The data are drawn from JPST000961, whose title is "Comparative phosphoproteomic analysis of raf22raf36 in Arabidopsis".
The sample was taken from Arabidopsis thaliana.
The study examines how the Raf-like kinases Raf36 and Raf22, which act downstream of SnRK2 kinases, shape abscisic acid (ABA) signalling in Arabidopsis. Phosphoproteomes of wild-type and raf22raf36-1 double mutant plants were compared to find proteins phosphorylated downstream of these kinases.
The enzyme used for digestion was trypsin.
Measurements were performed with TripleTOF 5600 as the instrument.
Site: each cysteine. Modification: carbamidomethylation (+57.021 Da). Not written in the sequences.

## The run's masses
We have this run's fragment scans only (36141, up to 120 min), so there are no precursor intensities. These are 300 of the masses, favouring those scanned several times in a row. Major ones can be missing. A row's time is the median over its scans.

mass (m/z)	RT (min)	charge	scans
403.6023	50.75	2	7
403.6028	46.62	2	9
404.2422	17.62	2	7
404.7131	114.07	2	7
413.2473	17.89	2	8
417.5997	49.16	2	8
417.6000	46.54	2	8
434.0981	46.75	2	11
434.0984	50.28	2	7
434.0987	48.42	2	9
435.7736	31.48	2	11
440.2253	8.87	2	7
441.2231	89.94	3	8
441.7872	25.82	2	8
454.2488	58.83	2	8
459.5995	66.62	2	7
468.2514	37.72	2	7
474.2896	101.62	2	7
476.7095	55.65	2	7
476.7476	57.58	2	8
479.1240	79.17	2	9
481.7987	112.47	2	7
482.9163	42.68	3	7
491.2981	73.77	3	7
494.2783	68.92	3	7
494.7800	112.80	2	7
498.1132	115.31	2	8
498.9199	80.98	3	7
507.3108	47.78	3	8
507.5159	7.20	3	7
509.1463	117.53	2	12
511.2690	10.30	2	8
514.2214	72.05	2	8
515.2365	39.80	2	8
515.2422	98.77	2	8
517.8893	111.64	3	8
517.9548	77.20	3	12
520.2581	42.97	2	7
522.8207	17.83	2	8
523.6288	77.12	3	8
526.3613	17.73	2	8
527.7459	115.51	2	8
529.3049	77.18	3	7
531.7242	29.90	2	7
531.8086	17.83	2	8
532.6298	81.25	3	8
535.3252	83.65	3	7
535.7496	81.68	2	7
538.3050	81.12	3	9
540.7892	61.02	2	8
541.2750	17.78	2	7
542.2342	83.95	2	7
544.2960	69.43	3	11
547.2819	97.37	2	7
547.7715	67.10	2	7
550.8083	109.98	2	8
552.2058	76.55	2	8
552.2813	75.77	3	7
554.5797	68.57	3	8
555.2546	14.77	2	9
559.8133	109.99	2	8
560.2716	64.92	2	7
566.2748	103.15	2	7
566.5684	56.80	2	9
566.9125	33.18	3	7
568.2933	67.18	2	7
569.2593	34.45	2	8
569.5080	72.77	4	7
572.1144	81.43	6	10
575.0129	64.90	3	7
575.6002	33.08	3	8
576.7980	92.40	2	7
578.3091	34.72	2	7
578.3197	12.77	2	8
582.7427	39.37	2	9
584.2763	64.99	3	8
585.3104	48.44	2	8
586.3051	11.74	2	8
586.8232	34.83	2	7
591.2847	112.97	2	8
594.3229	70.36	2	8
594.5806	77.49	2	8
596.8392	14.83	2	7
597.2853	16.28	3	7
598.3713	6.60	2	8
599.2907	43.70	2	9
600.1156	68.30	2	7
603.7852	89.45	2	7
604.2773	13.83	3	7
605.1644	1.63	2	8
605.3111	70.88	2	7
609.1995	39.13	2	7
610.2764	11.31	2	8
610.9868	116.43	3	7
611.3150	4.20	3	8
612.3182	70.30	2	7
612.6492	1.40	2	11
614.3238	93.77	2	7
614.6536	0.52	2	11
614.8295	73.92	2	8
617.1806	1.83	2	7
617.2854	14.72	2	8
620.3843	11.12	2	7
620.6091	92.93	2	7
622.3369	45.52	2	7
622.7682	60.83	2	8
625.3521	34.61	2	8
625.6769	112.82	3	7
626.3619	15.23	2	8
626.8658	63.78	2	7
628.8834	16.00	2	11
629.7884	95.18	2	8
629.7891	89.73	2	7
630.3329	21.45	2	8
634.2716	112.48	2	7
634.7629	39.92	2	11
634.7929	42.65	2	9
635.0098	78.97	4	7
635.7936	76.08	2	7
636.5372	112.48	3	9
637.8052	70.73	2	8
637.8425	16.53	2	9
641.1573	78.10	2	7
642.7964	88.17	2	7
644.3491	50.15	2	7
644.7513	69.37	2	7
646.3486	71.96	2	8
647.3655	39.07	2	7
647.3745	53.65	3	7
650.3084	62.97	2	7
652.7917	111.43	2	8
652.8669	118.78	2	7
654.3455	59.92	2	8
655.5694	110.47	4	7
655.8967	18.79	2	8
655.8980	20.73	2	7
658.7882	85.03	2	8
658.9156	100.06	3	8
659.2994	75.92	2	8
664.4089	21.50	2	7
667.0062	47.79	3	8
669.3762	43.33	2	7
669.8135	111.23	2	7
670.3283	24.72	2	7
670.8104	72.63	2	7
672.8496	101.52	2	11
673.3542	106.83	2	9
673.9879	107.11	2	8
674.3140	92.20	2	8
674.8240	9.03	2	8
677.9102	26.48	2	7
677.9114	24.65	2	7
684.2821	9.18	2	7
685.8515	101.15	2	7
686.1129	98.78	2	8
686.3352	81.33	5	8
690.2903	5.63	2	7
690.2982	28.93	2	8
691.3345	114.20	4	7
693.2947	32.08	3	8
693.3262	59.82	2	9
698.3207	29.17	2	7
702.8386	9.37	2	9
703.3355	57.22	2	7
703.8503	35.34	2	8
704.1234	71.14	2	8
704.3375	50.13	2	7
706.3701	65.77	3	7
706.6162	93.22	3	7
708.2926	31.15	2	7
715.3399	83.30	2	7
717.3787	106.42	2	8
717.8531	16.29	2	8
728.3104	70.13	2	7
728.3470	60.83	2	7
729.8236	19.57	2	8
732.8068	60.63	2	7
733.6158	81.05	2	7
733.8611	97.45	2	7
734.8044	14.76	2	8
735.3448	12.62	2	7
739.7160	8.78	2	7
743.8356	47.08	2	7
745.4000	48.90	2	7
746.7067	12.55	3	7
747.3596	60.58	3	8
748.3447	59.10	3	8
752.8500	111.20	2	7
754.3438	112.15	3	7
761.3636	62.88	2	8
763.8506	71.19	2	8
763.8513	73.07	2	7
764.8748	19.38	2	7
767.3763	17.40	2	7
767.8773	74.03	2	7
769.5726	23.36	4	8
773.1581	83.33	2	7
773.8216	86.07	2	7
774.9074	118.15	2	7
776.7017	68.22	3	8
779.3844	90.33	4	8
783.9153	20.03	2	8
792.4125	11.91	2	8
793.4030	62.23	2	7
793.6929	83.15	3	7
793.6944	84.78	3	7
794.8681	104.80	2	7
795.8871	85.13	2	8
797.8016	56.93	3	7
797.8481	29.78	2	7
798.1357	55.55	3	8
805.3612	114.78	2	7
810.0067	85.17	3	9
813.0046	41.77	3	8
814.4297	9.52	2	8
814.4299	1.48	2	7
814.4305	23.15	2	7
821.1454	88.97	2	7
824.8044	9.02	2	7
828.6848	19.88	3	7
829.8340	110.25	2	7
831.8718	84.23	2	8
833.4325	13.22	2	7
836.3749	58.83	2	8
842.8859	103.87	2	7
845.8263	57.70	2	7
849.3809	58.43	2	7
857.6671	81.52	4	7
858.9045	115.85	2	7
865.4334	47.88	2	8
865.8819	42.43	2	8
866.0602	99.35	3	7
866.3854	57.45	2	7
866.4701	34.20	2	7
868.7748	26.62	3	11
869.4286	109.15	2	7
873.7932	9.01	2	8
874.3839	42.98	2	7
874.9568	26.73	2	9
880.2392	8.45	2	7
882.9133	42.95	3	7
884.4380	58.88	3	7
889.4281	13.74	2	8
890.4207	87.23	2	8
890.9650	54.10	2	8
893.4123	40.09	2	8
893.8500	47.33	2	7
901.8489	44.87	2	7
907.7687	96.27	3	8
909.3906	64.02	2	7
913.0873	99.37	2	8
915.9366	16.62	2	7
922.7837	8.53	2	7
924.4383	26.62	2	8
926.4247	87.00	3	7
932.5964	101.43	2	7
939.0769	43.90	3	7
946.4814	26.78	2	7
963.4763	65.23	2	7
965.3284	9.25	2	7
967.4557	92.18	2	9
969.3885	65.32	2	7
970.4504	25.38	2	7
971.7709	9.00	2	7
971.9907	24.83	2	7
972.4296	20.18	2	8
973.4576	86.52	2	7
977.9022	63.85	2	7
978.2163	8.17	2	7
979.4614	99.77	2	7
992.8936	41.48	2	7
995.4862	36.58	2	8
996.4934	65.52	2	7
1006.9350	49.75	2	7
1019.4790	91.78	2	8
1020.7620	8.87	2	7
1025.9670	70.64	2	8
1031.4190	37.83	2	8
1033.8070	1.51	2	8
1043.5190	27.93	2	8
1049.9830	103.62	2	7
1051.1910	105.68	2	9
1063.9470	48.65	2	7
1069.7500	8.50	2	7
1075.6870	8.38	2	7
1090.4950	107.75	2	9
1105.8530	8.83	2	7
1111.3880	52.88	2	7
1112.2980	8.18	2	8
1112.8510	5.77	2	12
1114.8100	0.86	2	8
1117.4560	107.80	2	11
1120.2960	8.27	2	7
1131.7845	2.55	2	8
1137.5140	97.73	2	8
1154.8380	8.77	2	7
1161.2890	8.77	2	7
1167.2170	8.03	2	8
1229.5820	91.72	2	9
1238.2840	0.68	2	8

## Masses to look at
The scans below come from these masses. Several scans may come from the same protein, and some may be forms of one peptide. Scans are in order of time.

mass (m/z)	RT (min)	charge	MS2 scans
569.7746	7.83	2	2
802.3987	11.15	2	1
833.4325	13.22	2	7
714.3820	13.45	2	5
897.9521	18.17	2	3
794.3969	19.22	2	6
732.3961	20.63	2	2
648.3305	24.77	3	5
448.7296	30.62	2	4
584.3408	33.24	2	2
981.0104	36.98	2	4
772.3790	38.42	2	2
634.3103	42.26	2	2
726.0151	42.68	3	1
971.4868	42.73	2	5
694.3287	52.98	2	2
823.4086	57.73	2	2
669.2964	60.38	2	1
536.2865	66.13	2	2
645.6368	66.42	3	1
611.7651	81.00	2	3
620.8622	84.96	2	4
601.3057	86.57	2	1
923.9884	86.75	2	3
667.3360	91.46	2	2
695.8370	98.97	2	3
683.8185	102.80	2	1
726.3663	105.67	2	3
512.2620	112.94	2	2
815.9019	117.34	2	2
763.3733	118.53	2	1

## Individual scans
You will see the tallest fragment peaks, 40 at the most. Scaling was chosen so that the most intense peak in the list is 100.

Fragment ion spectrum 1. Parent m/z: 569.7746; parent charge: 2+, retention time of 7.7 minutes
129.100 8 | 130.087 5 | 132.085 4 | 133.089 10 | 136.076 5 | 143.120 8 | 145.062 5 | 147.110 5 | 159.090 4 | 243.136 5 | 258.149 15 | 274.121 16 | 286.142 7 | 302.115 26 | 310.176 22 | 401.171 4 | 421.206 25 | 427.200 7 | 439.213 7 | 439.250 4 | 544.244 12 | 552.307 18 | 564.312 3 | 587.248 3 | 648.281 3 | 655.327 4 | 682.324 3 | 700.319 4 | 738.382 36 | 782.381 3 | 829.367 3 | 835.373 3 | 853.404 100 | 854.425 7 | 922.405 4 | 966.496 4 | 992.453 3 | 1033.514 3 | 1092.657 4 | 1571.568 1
Assigned peaks: 130.087: y1-NH3, 136.076: Imm-Y, 145.062: a2, 147.110: y1, 159.090: Imm-W, 243.136: internal LE, 258.149: a3, 274.121: internal DW-CO, 286.142: b3, 302.115: internal DW, 310.176: y2, 401.171: b4, 421.206: y3-H2O, 427.200: y6^2, 439.213: y3, 544.244: internal DWLE, 552.307: y4, 587.248: b5, 682.324: b6-H2O, 700.319: b6, 738.382: y5, 829.367: b7, 853.404: y6, 966.496: y7, 992.453: b8
ID: DGIDWLEYK
Chance of being right: 0.99
Protein: Ferredoxin--NADP reductase, leaf isozyme 1, chloroplastic (LFNR1, Q9FKW6)

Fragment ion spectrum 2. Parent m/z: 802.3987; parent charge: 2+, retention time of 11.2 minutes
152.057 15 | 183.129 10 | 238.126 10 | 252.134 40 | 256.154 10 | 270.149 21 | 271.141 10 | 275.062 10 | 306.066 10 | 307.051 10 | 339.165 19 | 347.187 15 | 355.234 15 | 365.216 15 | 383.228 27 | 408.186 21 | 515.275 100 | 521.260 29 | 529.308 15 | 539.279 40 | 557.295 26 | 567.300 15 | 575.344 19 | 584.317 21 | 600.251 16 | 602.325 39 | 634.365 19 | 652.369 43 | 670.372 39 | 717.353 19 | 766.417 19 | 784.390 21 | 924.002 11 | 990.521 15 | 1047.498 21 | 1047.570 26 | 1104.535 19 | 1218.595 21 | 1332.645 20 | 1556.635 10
Assigned peaks: 515.275: y11-H2O^2, 575.344: y5, 717.353: y17^2, 990.521: y10, 1218.595: y14, 1332.645: y16
ID: AVTGGGGGGGGSDVELVSK
Chance of being right: 0.90
Protein: Transcription factor Pur-alpha 1 (PURA1, Q9SKZ1)

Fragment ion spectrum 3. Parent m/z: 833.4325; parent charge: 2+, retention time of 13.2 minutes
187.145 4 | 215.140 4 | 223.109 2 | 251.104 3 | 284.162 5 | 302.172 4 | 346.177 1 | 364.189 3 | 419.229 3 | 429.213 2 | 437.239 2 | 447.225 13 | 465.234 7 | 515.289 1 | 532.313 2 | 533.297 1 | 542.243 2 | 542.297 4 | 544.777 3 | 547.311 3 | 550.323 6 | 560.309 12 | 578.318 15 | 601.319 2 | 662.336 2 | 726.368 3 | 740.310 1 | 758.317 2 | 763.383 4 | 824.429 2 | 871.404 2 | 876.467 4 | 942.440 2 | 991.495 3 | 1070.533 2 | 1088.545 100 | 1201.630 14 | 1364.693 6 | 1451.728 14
Assigned peaks: 187.145: a2, 215.140: b2, 223.109: internal SY-CO, 251.104: internal SY, 284.162: b3-H2O, 302.172: b3, 346.177: internal LSY-H2O, 364.189: internal LSY, 437.239: a4, 447.225: b4-H2O, 465.234: b4, 542.243: internal PDLTD, 544.777: y10^2, 547.311: y5, 550.323: a5, 560.309: b5-H2O, 578.318: b5, 601.319: y11^2, 662.336: y6, 726.368: y13^2, 763.383: y7, 824.429: parent-H2O^2, 876.467: y8, 991.495: y9, 1070.533: y10-H2O, 1088.545: y10, 1201.630: y11, 1364.693: y12, 1451.728: y13
ID: TLSYLPDLTDSELAK
Chance of being right: 0.99
Protein: Ribulose bisphosphate carboxylase small subunit 1A, chloroplastic (RBCS-1A, P10795)

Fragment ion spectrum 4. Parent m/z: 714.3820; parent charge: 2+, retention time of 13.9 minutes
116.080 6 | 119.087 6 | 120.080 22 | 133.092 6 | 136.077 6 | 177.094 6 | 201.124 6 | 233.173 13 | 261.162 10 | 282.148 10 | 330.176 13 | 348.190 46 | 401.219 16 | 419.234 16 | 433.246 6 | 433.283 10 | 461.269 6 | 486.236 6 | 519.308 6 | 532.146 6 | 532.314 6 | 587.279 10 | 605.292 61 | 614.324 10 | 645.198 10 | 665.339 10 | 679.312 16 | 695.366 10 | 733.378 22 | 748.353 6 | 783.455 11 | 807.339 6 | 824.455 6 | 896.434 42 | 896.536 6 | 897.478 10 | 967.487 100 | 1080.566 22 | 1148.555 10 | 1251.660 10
Assigned peaks: 120.080: Imm-F, 136.077: Imm-Y, 201.124: b2, 330.176: b3-H2O, 348.190: b3, 461.269: b4, 532.314: b5, 587.279: y6-H2O, 605.292: y6, 614.324: y11^2, 695.366: b6, 733.378: y7, 896.434: y8, 967.487: y9, 1080.566: y10, 1251.660: b11
ID: ISFIAYKPPSFTG
Chance of being right: 0.99
Protein: Ribulose bisphosphate carboxylase small subunit 1A, chloroplastic (RBCS-1A, P10795)

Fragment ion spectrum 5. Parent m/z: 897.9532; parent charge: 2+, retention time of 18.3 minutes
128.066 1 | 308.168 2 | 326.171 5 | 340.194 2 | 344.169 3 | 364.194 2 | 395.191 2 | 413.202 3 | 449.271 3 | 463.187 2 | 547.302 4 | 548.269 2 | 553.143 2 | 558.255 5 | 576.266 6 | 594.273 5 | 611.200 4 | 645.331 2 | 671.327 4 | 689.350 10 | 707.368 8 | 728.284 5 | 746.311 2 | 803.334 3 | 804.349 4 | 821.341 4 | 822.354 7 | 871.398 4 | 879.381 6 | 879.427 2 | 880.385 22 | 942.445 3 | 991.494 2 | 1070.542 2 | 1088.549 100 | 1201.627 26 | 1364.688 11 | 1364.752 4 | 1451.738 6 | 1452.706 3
Against scan 3, the neutral mass is about 129.04 Da heavier. The peaks in common include scan 3's y5, y9, y10, y11, y12 and y13. Shifted by that mass: scan 3's b4 to 594.273 (b5 here), b5 to 707.368 (b6 here).
Assigned peaks: 326.171: b3-H2O, 413.202: b4-H2O, 547.302: y5, 576.266: b5-H2O, 594.273: b5, 689.350: b6-H2O, 707.368: b6, 991.494: y9, 1070.542: y10-H2O, 1088.549: y10, 1201.627: y11, 1364.688: y12, 1451.738: y13
ID: ETLSYLPDLTDSELAK
Chance of being right: 0.90
Protein: Ribulose bisphosphate carboxylase small subunit 1A, chloroplastic (RBCS-1A, P10795)

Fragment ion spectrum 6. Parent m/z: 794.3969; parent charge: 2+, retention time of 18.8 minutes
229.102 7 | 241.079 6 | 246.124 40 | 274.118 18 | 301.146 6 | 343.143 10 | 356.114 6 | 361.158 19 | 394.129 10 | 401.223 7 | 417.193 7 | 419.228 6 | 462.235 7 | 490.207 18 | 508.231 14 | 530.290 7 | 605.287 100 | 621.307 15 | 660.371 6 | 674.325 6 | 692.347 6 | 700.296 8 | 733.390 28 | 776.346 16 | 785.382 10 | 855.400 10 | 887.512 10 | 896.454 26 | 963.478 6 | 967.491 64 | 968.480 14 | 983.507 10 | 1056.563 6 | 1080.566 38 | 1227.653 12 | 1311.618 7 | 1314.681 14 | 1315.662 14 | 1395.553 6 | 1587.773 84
Against scan 4, this peptide measures about 160.03 Da heavier. The peaks in common include scan 4's y6, y7, y8 and y9. Moved by the same mass: scan 4's b2 to 361.158 (b3 here), b3 to 508.231 (b4 here), b4 to 621.307 (b5 here), b5 to 692.347 (b6 here), b6 to 855.400 (b7 here).
Assigned peaks: 246.124: a2, 274.118: b2, 343.143: b3-H2O, 361.158: b3, 419.228: internal SFIA, 490.207: b4-H2O, 508.231: b4, 605.287: y6, 621.307: b5, 674.325: b6-H2O, 692.347: b6, 733.390: y7, 785.382: parent-H2O^2, 855.400: b7, 896.454: y8, 967.491: y9, 983.507: b8, 1080.566: b9, 1227.653: y11, 1314.681: y12
ID: CISFIAYKPPSFTG
Chance of being right: 0.99
Protein: Ribulose bisphosphate carboxylase small subunit 1A, chloroplastic (RBCS-1A, P10795)

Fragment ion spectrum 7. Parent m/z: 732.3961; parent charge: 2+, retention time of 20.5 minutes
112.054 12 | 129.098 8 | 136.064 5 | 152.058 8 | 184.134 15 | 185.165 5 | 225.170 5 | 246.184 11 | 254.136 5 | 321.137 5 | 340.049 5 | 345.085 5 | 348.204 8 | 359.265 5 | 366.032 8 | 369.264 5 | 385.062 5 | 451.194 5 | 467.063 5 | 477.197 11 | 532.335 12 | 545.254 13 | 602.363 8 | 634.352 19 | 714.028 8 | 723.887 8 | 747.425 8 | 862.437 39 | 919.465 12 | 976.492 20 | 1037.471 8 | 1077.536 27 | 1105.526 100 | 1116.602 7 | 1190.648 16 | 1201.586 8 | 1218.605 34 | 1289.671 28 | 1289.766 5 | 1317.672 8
Assigned peaks: 246.184: y2, 359.265: y3, 369.264: b3, 602.363: y6, 723.887: parent-NH3^2, 747.425: b6, 862.437: b7, 919.465: b8, 976.492: b9, 1077.536: y10-H2O, 1105.526: b10, 1201.586: b11-NH3, 1218.605: b11, 1289.671: y12-H2O, 1317.672: b12
ID: RLVYTNDGGEIVK
Chance of being right: 0.99
Protein: Ferredoxin--NADP reductase, leaf isozyme 1, chloroplastic (LFNR1, Q9FKW6)

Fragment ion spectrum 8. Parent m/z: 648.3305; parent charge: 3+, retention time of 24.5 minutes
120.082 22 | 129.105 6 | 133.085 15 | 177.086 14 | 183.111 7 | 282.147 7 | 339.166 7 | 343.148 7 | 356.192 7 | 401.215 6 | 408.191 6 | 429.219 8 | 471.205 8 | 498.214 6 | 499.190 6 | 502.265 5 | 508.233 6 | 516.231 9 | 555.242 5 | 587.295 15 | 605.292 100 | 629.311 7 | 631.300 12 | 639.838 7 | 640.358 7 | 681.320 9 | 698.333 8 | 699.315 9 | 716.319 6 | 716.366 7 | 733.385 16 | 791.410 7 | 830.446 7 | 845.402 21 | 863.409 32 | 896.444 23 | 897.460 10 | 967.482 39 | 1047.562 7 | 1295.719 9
Against scan 6, this peptide measures about 355.19 Da heavier. The peaks in common include that scan's y6, y7, y8 and y9. Moved by the same mass: scan 6's b2 to 629.311 (b5 here), b4 to 863.409 (b7 here).
Assigned peaks: 120.082: Imm-F, 177.086: y2, 339.166: b3-NH3, 356.192: b3, 498.214: b4-H2O, 499.190: b4-NH3, 508.233: y5, 516.231: b4, 605.292: y6, 629.311: b5, 698.333: b6-H2O, 699.315: b6-NH3, 716.366: y7-NH3, 733.385: y7, 845.402: b7-H2O, 863.409: b7, 896.444: y8, 967.482: y9
ID: QVQCISFIAYKPPSFTG
Chance of being right: 0.99
Protein: Ribulose bisphosphate carboxylase small subunit 1A, chloroplastic (RBCS-1A, P10795)

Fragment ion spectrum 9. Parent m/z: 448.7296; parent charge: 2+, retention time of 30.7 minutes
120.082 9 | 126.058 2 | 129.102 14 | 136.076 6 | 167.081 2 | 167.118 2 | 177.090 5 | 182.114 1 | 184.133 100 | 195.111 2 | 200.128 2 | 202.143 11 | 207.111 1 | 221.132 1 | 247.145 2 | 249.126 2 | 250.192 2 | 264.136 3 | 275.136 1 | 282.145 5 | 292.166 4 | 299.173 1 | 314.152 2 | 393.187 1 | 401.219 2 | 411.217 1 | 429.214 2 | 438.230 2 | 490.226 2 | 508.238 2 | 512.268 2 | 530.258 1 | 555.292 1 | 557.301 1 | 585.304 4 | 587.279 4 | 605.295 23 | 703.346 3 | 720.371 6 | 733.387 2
Compared with scan 4, this peptide measures about 531.30 Da lighter. Shared peaks include scan 4's y6 and y7. Shifted by that mass: scan 4's b11 to 720.371 (b6 here).
Assigned peaks: 120.082: Imm-F, 136.076: Imm-Y, 177.090: y2, 264.136: internal PPS-H2O, 275.136: b2-NH3, 282.145: internal PPS, 292.166: b2, 411.217: b7^2, 429.214: internal PPSF, 490.226: y5-H2O, 508.238: y5, 530.258: internal PPSFT, 555.292: b5-H2O, 587.279: y6-H2O, 605.295: y6, 703.346: b6-NH3, 720.371: b6, 733.387: y7
ID: YKPPSFTG
Chance of being right: 0.99
Protein: Ribulose bisphosphate carboxylase small subunit 1A, chloroplastic (RBCS-1A, P10795)

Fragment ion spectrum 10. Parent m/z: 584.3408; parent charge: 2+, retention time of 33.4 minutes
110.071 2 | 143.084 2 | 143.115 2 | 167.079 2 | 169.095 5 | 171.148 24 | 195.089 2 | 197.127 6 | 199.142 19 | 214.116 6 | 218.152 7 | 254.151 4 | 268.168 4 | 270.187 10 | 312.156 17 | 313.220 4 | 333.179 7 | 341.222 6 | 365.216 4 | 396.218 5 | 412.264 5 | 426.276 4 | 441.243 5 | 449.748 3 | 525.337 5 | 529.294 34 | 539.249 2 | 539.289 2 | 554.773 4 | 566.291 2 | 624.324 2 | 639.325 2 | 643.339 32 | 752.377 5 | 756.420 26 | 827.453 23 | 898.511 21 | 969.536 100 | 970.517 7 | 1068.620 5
Assigned peaks: 171.148: a2, 197.127: internal PV, 199.142: b2, 214.116: internal AAA, 218.152: y2, 270.187: b3, 312.156: internal PVD, 313.220: a4, 333.179: y3, 341.222: b4, 441.243: y9-NH3^2, 449.748: y9^2, 525.337: b6, 529.294: y5, 643.339: y6, 756.420: y7, 827.453: y8, 898.511: y9, 969.536: y10, 1068.620: y11
ID: VVAAALNPVDAK
Chance of being right: 0.99
Protein: NADPH-dependent alkenal/one oxidoreductase, chloroplastic (AOR, Q9ZUC1)

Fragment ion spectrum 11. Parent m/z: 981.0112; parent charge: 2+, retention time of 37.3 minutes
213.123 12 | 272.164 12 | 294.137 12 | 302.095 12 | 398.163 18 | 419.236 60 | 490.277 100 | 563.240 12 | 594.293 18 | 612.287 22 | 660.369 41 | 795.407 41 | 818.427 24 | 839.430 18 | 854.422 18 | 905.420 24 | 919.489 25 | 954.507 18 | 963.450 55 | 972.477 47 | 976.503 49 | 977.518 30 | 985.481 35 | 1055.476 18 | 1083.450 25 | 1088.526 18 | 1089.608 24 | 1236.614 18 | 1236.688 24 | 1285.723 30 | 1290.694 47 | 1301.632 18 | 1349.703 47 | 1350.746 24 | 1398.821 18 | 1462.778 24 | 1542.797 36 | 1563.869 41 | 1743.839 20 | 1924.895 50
Assigned peaks: 398.163: b4, 419.236: y3, 490.277: y4, 594.293: b6-H2O, 612.287: b6, 660.369: y6, 854.422: b8-H2O, 919.489: y9, 972.477: parent-NH3^2, 976.503: y10, 985.481: b9, 1089.608: y11, 1236.614: y12, 1301.632: b13, 1349.703: y13, 1462.778: y14, 1542.797: b16, 1563.869: y15
ID: DPNATIIM[Oxidation]LGTGTGIAPFR
Chance of being right: 0.90
Protein: Ferredoxin--NADP reductase, leaf isozyme 1, chloroplastic (LFNR1, Q9FKW6)

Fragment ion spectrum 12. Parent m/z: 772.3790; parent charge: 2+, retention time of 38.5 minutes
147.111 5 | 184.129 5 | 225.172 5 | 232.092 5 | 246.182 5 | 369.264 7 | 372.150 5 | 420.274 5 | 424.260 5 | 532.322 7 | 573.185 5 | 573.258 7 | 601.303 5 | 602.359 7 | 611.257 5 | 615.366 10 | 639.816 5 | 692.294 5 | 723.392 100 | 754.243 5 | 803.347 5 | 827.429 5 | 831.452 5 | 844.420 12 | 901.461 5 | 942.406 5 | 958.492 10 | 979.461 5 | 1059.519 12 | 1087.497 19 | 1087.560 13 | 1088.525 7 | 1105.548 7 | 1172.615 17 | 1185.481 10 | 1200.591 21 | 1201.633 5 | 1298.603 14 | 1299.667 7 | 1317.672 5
Against scan 7, the neutral mass is about 79.97 Da heavier. Shared peaks include that scan's b3, y2 and y6. Moved by the same mass: scan 7's b7 to 942.406, b10 to 1185.481.
Assigned peaks: 147.111: y1, 246.182: y2, 369.264: b3, 532.322: b4, 602.359: y6, 615.366: b5-H3PO4, 723.392: parent-H3PO4^2, 844.420: b7-H3PO4, 901.461: b8-H3PO4, 942.406: b7, 958.492: b9-H3PO4, 1087.497: b10-H3PO4, 1185.481: b10, 1200.591: b11-H3PO4, 1298.603: b11, 1299.667: b12-H3PO4
ID: RLVYT[Phospho]NDGGEIVK
Chance of being right: 0.99
Protein: Ferredoxin--NADP reductase, leaf isozyme 1, chloroplastic (LFNR1, Q9FKW6)

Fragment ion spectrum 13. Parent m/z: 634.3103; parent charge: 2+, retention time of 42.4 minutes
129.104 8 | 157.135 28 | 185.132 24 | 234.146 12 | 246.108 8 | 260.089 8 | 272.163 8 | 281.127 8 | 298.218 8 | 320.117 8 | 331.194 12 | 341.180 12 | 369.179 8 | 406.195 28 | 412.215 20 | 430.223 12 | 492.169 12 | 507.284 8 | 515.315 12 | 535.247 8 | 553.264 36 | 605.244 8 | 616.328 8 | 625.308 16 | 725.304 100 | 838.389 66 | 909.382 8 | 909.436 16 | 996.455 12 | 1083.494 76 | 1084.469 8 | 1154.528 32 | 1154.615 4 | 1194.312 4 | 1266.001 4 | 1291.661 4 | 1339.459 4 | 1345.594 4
Assigned peaks: 129.104: y1-H2O, 157.135: a2, 185.132: b2, 234.146: y2, 246.108: internal ASS, 260.089: internal GDS, 272.163: b3, 341.180: b4-H2O, 406.195: y4, 412.215: b5-H2O, 430.223: b5, 535.247: y5-H2O, 553.264: y5, 625.308: parent-H2O^2, 725.304: y7, 838.389: y8, 909.436: y9, 996.455: y10, 1083.494: y11, 1154.528: y12
ID: IASSAIGDFGDSK
Chance of being right: 0.99
Protein: Ferredoxin--NADP reductase, leaf isozyme 1, chloroplastic (LFNR1, Q9FKW6)

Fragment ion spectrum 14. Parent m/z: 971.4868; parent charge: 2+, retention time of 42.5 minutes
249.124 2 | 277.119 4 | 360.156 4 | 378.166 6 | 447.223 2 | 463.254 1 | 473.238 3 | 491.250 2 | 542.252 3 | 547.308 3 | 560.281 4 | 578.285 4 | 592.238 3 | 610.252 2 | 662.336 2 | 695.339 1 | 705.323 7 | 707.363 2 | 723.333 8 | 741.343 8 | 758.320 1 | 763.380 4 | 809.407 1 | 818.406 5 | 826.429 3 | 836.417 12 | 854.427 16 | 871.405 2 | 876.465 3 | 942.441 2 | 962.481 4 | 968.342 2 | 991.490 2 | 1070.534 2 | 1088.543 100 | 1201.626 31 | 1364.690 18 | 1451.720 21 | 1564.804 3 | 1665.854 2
Relative to scan 5, this peptide measures about 147.07 Da heavier. The peaks in common include scan 5's y5, y9, y10, y11, y12 and y13. Moved by the same mass: scan 5's b5 to 741.343 (b6 here), b6 to 854.427 (b7 here).
Assigned peaks: 249.124: a2, 277.119: b2, 360.156: b3-H2O, 378.166: b3, 463.254: a4, 473.238: b4-H2O, 491.250: b4, 547.308: y5, 578.285: b5, 662.336: y6, 723.333: b6-H2O, 741.343: b6, 763.380: y7, 826.429: a7, 836.417: b7-H2O, 854.427: b7, 876.465: y8, 962.481: parent-H2O^2, 991.490: y9, 1070.534: y10-H2O, 1088.543: y10, 1201.626: y11, 1364.690: y12, 1451.720: y13, 1564.804: y14, 1665.854: y15
ID: FETLSYLPDLTDSELAK
Chance of being right: 0.99
Protein: Ribulose bisphosphate carboxylase small subunit 1A, chloroplastic (RBCS-1A, P10795)

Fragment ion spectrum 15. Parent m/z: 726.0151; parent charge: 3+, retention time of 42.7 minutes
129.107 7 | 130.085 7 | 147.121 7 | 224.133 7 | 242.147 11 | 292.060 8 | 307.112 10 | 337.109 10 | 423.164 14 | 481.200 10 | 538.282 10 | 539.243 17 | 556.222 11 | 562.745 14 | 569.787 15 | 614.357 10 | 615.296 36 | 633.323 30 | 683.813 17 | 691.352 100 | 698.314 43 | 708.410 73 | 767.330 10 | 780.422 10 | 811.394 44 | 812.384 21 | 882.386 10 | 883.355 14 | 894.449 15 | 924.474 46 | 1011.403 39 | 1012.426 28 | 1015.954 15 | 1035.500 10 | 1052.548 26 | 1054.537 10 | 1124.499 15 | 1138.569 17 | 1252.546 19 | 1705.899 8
Assigned peaks: 130.085: y1-NH3, 538.282: y4, 562.745: b10^2, 698.314: y5, 767.330: b7, 811.394: y6, 924.474: y7, 1011.403: b9, 1035.500: y8-NH3, 1052.548: y8, 1124.499: b10, 1252.546: b11
ID: DGQHLSEDELQLLCEYVK
Chance of being right: 0.90
Protein: Phytochrome-associated serine/threonine-protein phosphatase 1 (FYPP1, Q9SX52) (or a close relative)

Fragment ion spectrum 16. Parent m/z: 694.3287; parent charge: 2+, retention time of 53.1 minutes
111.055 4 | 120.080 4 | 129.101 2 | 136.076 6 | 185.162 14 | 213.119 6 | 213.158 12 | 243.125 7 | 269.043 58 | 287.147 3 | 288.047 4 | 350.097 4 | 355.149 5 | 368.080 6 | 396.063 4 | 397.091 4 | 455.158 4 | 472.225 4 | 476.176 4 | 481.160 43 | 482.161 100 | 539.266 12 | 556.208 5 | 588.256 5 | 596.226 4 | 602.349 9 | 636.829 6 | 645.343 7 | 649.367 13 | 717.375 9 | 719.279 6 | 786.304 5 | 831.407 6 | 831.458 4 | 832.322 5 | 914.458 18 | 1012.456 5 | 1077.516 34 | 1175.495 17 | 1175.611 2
Compared with scan 12, this peptide measures about 156.10 Da lighter. The peaks in common include scan 12's y6. Shifted by that mass: that scan's b3 to 213.158 (b2 here), b7 to 786.304 (b6 here).
Assigned peaks: 129.101: y1-H2O, 136.076: Imm-Y, 185.162: a2, 213.158: b2, 539.266: y10-H3PO4^2, 588.256: y10^2, 602.349: y6, 645.343: parent-H3PO4^2, 717.375: y7, 786.304: b6, 914.458: y9-H3PO4, 1077.516: y10-H3PO4, 1175.495: y10
ID: LVYT[Phospho]NDGGEIVK
Chance of being right: 0.90
Protein: Ferredoxin--NADP reductase, leaf isozyme 1, chloroplastic (LFNR1, Q9FKW6)

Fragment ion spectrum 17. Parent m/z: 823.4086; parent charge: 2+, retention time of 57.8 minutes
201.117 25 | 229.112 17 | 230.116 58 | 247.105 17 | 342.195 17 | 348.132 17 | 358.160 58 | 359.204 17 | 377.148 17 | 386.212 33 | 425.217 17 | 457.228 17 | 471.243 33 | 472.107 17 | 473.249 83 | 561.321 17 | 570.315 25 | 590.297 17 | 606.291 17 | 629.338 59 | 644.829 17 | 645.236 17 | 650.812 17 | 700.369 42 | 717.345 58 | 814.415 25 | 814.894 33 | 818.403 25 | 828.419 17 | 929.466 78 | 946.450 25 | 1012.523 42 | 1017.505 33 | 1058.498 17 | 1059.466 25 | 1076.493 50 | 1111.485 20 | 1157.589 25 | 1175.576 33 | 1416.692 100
Assigned peaks: 230.116: y2, 358.160: b3, 377.148: internal M[Oxidation]TQ, 386.212: y3, 471.243: b4, 473.249: y4, 570.315: b5, 629.338: y6, 644.829: y12^2, 700.369: y7, 717.345: b6, 814.415: parent-H2O^2, 814.894: parent-NH3^2, 818.403: b7, 828.419: y8, 929.466: y9, 946.450: b8, 1017.505: b9, 1058.498: y10-H2O, 1157.589: y11-H2O, 1175.576: y11, 1416.692: b13
ID: DIELVM[Oxidation]TQAGVSRPN
Chance of being right: 0.90
Protein: Nascent polypeptide-associated complex subunit alpha-like protein 1 (At3g12390, Q9LHG9)

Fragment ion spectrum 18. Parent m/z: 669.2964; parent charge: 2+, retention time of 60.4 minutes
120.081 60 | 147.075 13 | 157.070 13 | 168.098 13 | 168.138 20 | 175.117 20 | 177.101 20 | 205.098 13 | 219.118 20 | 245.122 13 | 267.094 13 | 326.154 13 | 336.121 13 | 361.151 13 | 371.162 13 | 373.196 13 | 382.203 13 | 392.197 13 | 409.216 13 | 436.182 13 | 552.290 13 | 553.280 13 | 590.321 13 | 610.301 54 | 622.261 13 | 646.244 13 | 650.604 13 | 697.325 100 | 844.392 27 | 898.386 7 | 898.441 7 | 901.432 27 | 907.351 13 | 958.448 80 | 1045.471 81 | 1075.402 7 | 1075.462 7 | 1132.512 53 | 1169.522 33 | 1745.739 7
Assigned peaks: 120.081: Imm-F, 175.117: y1, 177.101: a2, 205.098: b2, 1075.462: y8, 1132.512: y9
ID: GFGY[Phospho]KGSTFHR as its M+1 isotope
Chance of being right: 0.15
Could also be: GFGYKGS[Phospho]TFHR as its M+1 isotope (0.05)
Protein: Photosynthetic NDH subunit of lumenal location 5, chloroplastic (PNSL5, Q9ASS6), if the peptide is right

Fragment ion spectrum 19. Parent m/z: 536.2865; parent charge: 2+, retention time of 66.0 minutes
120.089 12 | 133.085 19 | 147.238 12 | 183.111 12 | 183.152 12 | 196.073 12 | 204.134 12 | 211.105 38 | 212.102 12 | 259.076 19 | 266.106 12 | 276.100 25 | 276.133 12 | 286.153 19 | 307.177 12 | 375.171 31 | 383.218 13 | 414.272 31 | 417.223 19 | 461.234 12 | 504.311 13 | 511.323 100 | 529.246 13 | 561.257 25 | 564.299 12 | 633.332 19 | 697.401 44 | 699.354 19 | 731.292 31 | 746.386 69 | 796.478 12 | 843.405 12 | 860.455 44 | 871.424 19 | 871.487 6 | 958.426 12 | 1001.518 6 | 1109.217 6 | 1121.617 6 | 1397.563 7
Assigned peaks: 204.134: y2, 212.102: b2-CH4SO, 259.076: b2-NH3, 276.100: b2, 375.171: b3, 414.272: y4, 511.323: y5, 561.257: b4, 697.401: y6, 796.478: y7
ID: M[Oxidation]QVWPPIGK
Chance of being right: 0.99
Protein: Ribulose bisphosphate carboxylase small subunit 1A, chloroplastic (RBCS-1A, P10795)

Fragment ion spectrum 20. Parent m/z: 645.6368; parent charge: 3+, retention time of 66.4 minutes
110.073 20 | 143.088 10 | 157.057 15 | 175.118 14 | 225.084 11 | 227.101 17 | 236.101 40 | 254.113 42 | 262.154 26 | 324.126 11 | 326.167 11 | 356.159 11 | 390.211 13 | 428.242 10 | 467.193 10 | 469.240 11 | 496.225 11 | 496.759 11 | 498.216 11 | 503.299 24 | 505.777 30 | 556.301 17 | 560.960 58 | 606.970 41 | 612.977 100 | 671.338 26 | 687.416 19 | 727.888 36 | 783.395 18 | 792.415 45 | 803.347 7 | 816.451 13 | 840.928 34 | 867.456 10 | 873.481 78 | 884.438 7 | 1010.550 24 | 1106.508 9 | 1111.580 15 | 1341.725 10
Assigned peaks: 110.073: Imm-H, 175.118: y1, 227.101: internal PE, 254.113: b3-H3PO4, 262.154: y2, 390.211: y3, 428.242: y8-H2O^2, 496.759: y9-H2O^2, 503.299: y4, 505.777: y9^2, 556.301: y10^2, 560.960: y15^3, 612.977: parent-H3PO4^3, 671.338: y12^2, 687.416: y6, 727.888: y13^2, 783.395: y14-H2O^2, 792.415: y14^2, 816.451: y7, 840.928: y15^2, 873.481: y8, 1010.550: y9, 1111.580: y10
ID: SS[Phospho]PELTETHGEALLQSR
Chance of being right: 0.75
Could also be: S[Phospho]SPELTETHGEALLQSR (0.15)
Protein: Uncharacterized protein F15G16.80 (F15G16.80, Q9M369)

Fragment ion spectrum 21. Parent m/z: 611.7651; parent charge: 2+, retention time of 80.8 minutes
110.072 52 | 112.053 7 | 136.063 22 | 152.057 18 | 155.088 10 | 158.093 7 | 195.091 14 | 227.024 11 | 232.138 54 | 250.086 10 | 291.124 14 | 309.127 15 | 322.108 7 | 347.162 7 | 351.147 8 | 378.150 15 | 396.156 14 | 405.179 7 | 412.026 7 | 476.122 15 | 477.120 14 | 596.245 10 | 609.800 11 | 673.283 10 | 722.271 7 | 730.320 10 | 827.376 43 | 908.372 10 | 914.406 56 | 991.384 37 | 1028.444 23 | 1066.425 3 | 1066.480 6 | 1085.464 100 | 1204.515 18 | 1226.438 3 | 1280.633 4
Assigned peaks: 110.072: Imm-H, 158.093: y1-NH3, 195.091: b2, 232.138: y2, 291.124: b3-H2O, 309.127: b3, 347.162: y3, 378.150: b4-H2O, 396.156: b4, 405.179: y7-H2O^2, 673.283: y5, 730.320: y6, 827.376: y7, 914.406: y8, 991.384: b9, 1028.444: y9, 1085.464: y10
ID: HGNSPGYYDGR
Chance of being right: 0.99
Protein: Ribulose bisphosphate carboxylase small subunit 1A, chloroplastic (RBCS-1A, P10795)

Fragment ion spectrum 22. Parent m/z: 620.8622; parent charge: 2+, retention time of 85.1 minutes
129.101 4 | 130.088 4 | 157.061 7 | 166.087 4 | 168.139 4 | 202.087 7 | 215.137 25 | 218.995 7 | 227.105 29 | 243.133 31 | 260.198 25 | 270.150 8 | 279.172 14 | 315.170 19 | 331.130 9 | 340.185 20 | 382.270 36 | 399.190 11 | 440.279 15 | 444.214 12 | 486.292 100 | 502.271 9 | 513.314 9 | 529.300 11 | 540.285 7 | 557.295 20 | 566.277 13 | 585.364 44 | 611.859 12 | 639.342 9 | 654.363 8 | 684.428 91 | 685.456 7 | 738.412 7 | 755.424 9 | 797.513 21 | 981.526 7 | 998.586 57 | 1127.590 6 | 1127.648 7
Assigned peaks: 129.101: y1-H2O, 130.088: y1-NH3, 215.137: a2, 243.133: b2, 260.198: y2, 340.185: internal PEI, 444.214: b4, 486.292: y4, 529.300: a5, 557.295: b5, 585.364: y5, 611.859: parent-H2O^2, 639.342: b6-NH3, 684.428: y6, 738.412: b7-NH3, 755.424: b7, 797.513: y7, 981.526: b9, 998.586: y9, 1127.648: y10
ID: LESNIVVPEIK
Chance of being right: 0.99
Protein: NADPH-dependent alkenal/one oxidoreductase, chloroplastic (AOR, Q9ZUC1)

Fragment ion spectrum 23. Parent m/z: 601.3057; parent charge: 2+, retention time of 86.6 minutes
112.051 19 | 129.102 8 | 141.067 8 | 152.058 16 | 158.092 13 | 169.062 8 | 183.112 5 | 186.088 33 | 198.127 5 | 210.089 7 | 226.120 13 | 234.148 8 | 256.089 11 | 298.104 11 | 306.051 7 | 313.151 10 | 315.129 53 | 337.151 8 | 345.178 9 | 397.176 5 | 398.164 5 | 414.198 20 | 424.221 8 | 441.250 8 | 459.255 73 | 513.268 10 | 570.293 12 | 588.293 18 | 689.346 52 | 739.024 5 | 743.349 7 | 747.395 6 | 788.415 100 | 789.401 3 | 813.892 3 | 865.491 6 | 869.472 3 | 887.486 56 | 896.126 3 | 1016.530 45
Assigned peaks: 129.102: y1-H2O, 158.092: a2, 169.062: b2-NH3, 186.088: b2, 226.120: internal PQ, 234.148: y2, 298.104: b3-NH3, 313.151: internal PQS, 315.129: b3, 345.178: y6^2, 397.176: b4-NH3, 414.198: b4, 441.250: y4-H2O, 459.255: y4, 513.268: b5, 570.293: y5-H2O, 588.293: y5, 689.346: y6, 743.349: b7, 788.415: y7, 869.472: y8-H2O, 887.486: y8, 1016.530: y9
ID: NAEVVTEPQSK
Chance of being right: 0.99
Protein: Photosynthetic NDH subunit of lumenal location 5, chloroplastic (PNSL5, Q9ASS6)

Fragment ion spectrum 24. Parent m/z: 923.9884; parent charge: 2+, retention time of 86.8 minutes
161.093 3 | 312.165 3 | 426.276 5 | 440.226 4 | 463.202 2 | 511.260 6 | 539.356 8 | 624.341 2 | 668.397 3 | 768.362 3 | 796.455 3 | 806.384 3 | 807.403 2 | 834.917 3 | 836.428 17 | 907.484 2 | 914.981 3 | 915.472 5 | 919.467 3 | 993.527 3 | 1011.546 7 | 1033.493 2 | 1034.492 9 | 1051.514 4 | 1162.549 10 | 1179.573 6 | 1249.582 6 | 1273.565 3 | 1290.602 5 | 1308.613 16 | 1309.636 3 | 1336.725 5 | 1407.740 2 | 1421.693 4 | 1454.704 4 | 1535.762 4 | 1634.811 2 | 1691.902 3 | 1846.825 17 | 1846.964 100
Assigned peaks: 312.165: y3, 426.276: b4, 440.226: y4, 511.260: y5, 539.356: b5, 624.341: y6, 668.397: b6, 768.362: y14^2, 796.455: b7, 836.428: y8, 907.484: b8-NH3, 914.981: parent-H2O^2, 915.472: parent-NH3^2, 993.527: b9-H2O, 1011.546: b9, 1033.493: y10-H2O, 1034.492: y10-NH3, 1051.514: y10, 1162.549: y11-NH3, 1179.573: y11, 1290.602: y12-H2O, 1308.613: y12, 1336.725: b12, 1407.740: b13, 1421.693: y13, 1535.762: y14, 1634.811: y15, 1691.902: b16, 1846.964: parent
ID: VLVNIEQQSPDIAQGVH
Chance of being right: 0.99
Protein: S-adenosylmethionine synthase 3 (METK3, Q9SJL8) (or a close relative)

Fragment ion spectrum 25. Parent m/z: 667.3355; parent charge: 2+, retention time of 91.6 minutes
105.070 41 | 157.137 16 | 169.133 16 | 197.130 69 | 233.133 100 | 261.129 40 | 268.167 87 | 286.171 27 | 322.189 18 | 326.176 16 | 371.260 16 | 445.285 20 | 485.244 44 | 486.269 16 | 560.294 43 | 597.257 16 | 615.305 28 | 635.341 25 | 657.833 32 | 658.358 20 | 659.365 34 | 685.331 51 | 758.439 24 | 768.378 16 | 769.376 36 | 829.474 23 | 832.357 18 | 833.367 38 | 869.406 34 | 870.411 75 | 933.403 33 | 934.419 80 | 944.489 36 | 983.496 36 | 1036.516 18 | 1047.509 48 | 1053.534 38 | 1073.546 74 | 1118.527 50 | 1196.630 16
Assigned peaks: 197.130: b2-CH4SO, 233.133: a2, 261.129: b2, 445.285: y4, 560.294: y5, 659.365: y6, 758.439: y7, 829.474: y8, 944.489: y9, 1073.546: y10
ID: M[Oxidation]IEDAVVDALNK
Chance of being right: 0.99
Protein: 3-isopropylmalate dehydrogenase 3, chloroplastic (IMDH3, Q9SA14)

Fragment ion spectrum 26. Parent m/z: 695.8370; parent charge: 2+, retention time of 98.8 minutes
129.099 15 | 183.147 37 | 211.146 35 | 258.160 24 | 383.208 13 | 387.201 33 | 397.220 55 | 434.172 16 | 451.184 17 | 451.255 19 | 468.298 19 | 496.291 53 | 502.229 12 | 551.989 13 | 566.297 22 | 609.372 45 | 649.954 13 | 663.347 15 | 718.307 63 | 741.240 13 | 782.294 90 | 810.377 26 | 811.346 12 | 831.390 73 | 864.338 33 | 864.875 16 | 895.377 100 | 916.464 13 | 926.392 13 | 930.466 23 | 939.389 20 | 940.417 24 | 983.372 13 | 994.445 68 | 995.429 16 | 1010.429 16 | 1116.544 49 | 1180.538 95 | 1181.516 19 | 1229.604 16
Assigned peaks: 183.147: a2, 211.146: b2, 397.220: b3, 434.172: y3-NH3, 496.291: b4, 609.372: b5, 782.294: y6, 895.377: y7, 994.445: y8, 1180.538: y9, 1229.604: y10-CH4SO
ID: PIWVISEDM[Oxidation]ER
Chance of being right: 0.75
Protein: Chloroplastic ATP-dependent Clp protease proteolytic subunit 1 (clpP1, P56772), if the peptide is right

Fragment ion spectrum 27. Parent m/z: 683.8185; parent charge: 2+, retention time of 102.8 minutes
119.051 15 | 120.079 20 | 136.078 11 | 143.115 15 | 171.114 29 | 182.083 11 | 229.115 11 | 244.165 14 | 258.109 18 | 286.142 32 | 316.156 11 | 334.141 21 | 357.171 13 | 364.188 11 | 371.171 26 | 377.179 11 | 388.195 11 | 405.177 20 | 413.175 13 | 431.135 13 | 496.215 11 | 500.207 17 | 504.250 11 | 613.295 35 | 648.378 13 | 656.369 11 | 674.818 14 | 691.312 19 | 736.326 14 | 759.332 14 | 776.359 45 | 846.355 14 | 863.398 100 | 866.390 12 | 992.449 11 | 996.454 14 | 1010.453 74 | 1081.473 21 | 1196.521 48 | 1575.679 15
Assigned peaks: 120.079: Imm-F, 136.078: Imm-Y, 171.114: b2, 258.109: internal ADA, 286.142: b3, 334.141: internal DAF, 357.171: b4, 364.188: internal SYL, 371.171: y3, 405.177: internal ADAF, 500.207: y4, 504.250: b5, 613.295: y5, 674.818: parent-H2O^2, 736.326: b7-H2O, 759.332: y6-NH3, 776.359: y6, 846.355: y7-NH3, 863.398: y7, 992.449: y8-H2O, 996.454: b9, 1010.453: y8, 1196.521: y10
ID: VADAFSYLETNH
Chance of being right: 0.99
Protein: NADPH-dependent alkenal/one oxidoreductase, chloroplastic (AOR, Q9ZUC1)

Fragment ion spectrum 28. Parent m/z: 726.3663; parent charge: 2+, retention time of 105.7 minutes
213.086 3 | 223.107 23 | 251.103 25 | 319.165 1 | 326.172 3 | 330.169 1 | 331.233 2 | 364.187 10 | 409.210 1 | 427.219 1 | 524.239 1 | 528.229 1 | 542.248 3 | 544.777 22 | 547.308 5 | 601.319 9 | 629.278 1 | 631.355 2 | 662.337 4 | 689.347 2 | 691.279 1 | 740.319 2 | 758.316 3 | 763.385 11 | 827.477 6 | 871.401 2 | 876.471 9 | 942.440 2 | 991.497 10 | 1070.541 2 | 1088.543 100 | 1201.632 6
Relative to scan 3, the neutral mass is about 214.13 Da lighter. Shared peaks include scan 3's y6, y7, y8, y9, y10, y10^2, y11 and y11^2. Moved by the same mass: scan 3's b4 to 251.103 (b2 here), b5 to 364.187 (b3 here).
Assigned peaks: 213.086: internal PD, 223.107: a2, 251.103: b2, 326.172: internal LPD, 331.233: y3, 364.187: b3, 427.219: internal PDLT, 542.248: internal PDLTD, 544.777: y10^2, 547.308: y5, 601.319: y11^2, 629.278: internal PDLTDS, 662.337: y6, 689.347: b6, 763.385: y7, 876.471: y8, 991.497: y9, 1070.541: y10-H2O, 1088.543: y10, 1201.632: y11
ID: SYLPDLTDSELAK
Chance of being right: 0.99
Protein: Ribulose bisphosphate carboxylase small subunit 1A, chloroplastic (RBCS-1A, P10795)

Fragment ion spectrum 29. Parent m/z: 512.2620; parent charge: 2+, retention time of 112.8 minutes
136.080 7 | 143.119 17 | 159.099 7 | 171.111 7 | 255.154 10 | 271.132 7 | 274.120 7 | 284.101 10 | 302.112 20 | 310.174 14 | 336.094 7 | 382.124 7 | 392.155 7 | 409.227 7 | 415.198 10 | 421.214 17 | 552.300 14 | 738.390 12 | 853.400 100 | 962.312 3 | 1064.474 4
Relative to scan 1, this peptide measures about 115.03 Da lighter. Recurring here: that scan's y2, y4, y5 and y6. Shifted by that mass: that scan's b3 to 171.111 (b2 here).
Assigned peaks: 143.119: a2, 171.111: b2, 302.112: internal DW, 310.174: y2, 415.198: internal IDW, 421.214: y3-H2O, 552.300: y4, 738.390: y5, 853.400: y6
ID: GIDWLEYK
Chance of being right: 0.98
Protein: Ferredoxin--NADP reductase, leaf isozyme 1, chloroplastic (LFNR1, Q9FKW6)

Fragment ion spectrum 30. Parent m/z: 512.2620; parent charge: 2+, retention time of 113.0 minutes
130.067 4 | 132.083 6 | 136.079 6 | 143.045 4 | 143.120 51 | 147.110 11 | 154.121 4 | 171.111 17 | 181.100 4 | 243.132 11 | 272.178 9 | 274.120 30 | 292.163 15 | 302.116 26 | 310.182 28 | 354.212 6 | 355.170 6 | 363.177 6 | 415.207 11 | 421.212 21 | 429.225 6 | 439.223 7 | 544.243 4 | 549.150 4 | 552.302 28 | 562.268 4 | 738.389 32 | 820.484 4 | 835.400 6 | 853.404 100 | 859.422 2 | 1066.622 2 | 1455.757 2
The same precursor as scan 29 and at about the same time. The peaks in common include scan 29's b2, y2, y4, y5 and y6.
Assigned peaks: 143.120: a2, 171.111: b2, 274.120: internal DW-CO, 302.116: internal DW, 310.182: y2, 421.212: y3-H2O, 439.223: y3, 544.243: internal DWLE, 552.302: y4, 738.389: y5, 835.400: y6-H2O, 853.404: y6
ID: GIDWLEYK
Chance of being right: 0.99
Protein: Ferredoxin--NADP reductase, leaf isozyme 1, chloroplastic (LFNR1, Q9FKW6)

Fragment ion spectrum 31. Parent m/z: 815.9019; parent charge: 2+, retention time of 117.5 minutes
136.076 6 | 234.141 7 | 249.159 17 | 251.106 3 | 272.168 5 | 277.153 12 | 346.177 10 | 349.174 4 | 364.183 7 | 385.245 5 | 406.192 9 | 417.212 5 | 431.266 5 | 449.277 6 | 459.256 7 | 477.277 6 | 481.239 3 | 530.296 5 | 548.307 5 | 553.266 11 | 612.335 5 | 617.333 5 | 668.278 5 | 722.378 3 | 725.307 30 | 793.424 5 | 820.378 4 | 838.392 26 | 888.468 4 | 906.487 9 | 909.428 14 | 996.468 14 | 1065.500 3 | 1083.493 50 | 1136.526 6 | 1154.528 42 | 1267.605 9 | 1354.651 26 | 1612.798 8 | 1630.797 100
Relative to scan 13, this peptide measures about 363.18 Da heavier. Recurring here: that scan's y4, y5, y7, y8, y9, y10, y11 and y12. Moved by the same mass: scan 13's b2 to 548.307 (b5 here), b5 to 793.424 (b8 here).
Assigned peaks: 136.076: Imm-Y, 234.141: y2, 249.159: a2, 277.153: b2, 346.177: b3-H2O, 349.174: y3, 364.183: b3, 406.192: y4, 449.277: a4, 459.256: b4-H2O, 477.277: b4, 530.296: b5-H2O, 548.307: b5, 553.266: y5, 617.333: b6-H2O, 668.278: y6, 722.378: b7, 725.307: y7, 793.424: b8, 820.378: y8-H2O, 838.392: y8, 888.468: b9-H2O, 906.487: b9, 909.428: y9, 996.468: y10, 1065.500: y11-H2O, 1083.493: y11, 1136.526: y12-H2O, 1154.528: y12, 1267.605: y13, 1354.651: y14, 1630.797: parent
ID: LYSIASSAIGDFGDSK
Chance of being right: 0.99
Protein: Ferredoxin--NADP reductase, leaf isozyme 1, chloroplastic (LFNR1, Q9FKW6)

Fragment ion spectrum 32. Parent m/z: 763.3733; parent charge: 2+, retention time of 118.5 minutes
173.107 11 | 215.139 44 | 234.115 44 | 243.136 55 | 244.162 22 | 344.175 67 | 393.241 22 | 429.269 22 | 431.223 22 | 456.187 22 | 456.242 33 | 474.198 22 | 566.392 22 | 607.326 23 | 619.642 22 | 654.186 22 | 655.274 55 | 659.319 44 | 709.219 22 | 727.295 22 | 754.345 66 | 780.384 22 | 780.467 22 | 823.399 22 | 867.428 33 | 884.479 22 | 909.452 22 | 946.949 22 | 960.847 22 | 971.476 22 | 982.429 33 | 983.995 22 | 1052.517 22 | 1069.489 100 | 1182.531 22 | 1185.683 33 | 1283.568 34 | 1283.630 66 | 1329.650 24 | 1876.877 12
Assigned peaks: 215.139: a2, 243.136: b2, 456.242: y4-H3PO4, 655.274: y5, 754.345: y6, 867.428: y7, 884.479: y8-H3PO4, 1069.489: y9, 1283.630: y11
ID: LETLSDLVTET[Phospho]PK
Chance of being right: 0.95
Protein: a variant or close relative of non-specific serine/threonine protein kinase (AT9943_LOCUS21169, A0A7G2FDB0)

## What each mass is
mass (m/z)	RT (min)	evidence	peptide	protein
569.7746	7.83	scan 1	DGIDWLEYK	LFNR1
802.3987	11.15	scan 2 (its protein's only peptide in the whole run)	AVTGGGGGGGGSDVELVSK	PURA1 (rests on one peptide)
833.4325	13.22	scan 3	TLSYLPDLTDSELAK	RBCS-1A
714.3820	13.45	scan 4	ISFIAYKPPSFTG	RBCS-1A
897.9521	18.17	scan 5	ETLSYLPDLTDSELAK	RBCS-1A
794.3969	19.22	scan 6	CISFIAYKPPSFTG	RBCS-1A
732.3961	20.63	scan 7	RLVYTNDGGEIVK	LFNR1
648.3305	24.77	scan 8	QVQCISFIAYKPPSFTG	RBCS-1A
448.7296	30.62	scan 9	YKPPSFTG	RBCS-1A
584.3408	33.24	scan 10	VVAAALNPVDAK	AOR
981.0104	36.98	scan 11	DPNATIIM[Oxidation]LGTGTGIAPFR	LFNR1
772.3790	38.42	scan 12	RLVYT[Phospho]NDGGEIVK	LFNR1
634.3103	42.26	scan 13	IASSAIGDFGDSK	LFNR1
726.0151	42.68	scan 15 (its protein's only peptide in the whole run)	DGQHLSEDELQLLCEYVK	FYPP1 (or a close relative) (rests on one peptide)
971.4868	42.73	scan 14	FETLSYLPDLTDSELAK	RBCS-1A
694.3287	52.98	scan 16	LVYT[Phospho]NDGGEIVK	LFNR1
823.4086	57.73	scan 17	DIELVM[Oxidation]TQAGVSRPN	At3g12390
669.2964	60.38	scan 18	GFGY[Phospho]KGSTFHR as its M+1 isotope (only a guess)	PNSL5, if the peptide is right
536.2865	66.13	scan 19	M[Oxidation]QVWPPIGK	RBCS-1A
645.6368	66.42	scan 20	SS[Phospho]PELTETHGEALLQSR (site uncertain)	F15G16.80
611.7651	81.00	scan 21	HGNSPGYYDGR	RBCS-1A
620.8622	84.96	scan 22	LESNIVVPEIK	AOR
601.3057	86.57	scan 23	NAEVVTEPQSK	PNSL5
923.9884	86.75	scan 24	VLVNIEQQSPDIAQGVH	METK3 (or a close relative)
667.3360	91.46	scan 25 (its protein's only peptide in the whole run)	M[Oxidation]IEDAVVDALNK	IMDH3 (rests on one peptide)
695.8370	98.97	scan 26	PIWVISEDM[Oxidation]ER (uncertain)	clpP1, if the peptide is right
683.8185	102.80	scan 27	VADAFSYLETNH	AOR
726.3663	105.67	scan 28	SYLPDLTDSELAK	RBCS-1A
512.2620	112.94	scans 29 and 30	GIDWLEYK	LFNR1
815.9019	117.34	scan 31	LYSIASSAIGDFGDSK	LFNR1
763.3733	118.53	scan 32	LETLSDLVTET[Phospho]PK	a variant or close relative of non-specific serine/threonine protein kinase (A0A7G2FDB0)

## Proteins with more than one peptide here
- Scans 1, 7, 11, 12, 13, 16, 29, 30 and 31: 7 peptides of Ferredoxin--NADP reductase, leaf isozyme 1, chloroplastic (LFNR1, Q9FKW6). These scans cover residues 140-155, 163-175, 206-224 and 338-346 of its 360 residues.
- Scans 3, 4, 5, 6, 8, 9, 14, 19, 21 and 28: 10 peptides of Ribulose bisphosphate carboxylase small subunit 1A, chloroplastic (RBCS-1A, P10795). These scans cover residues 56-64, 67-83, 110-120 and 164-180 of its 180 residues.
- Scans 10, 22 and 27: 3 peptides of NADPH-dependent alkenal/one oxidoreductase, chloroplastic (AOR, Q9ZUC1). These scans cover residues 94-104, 112-123 and 364-375 of its 386 residues.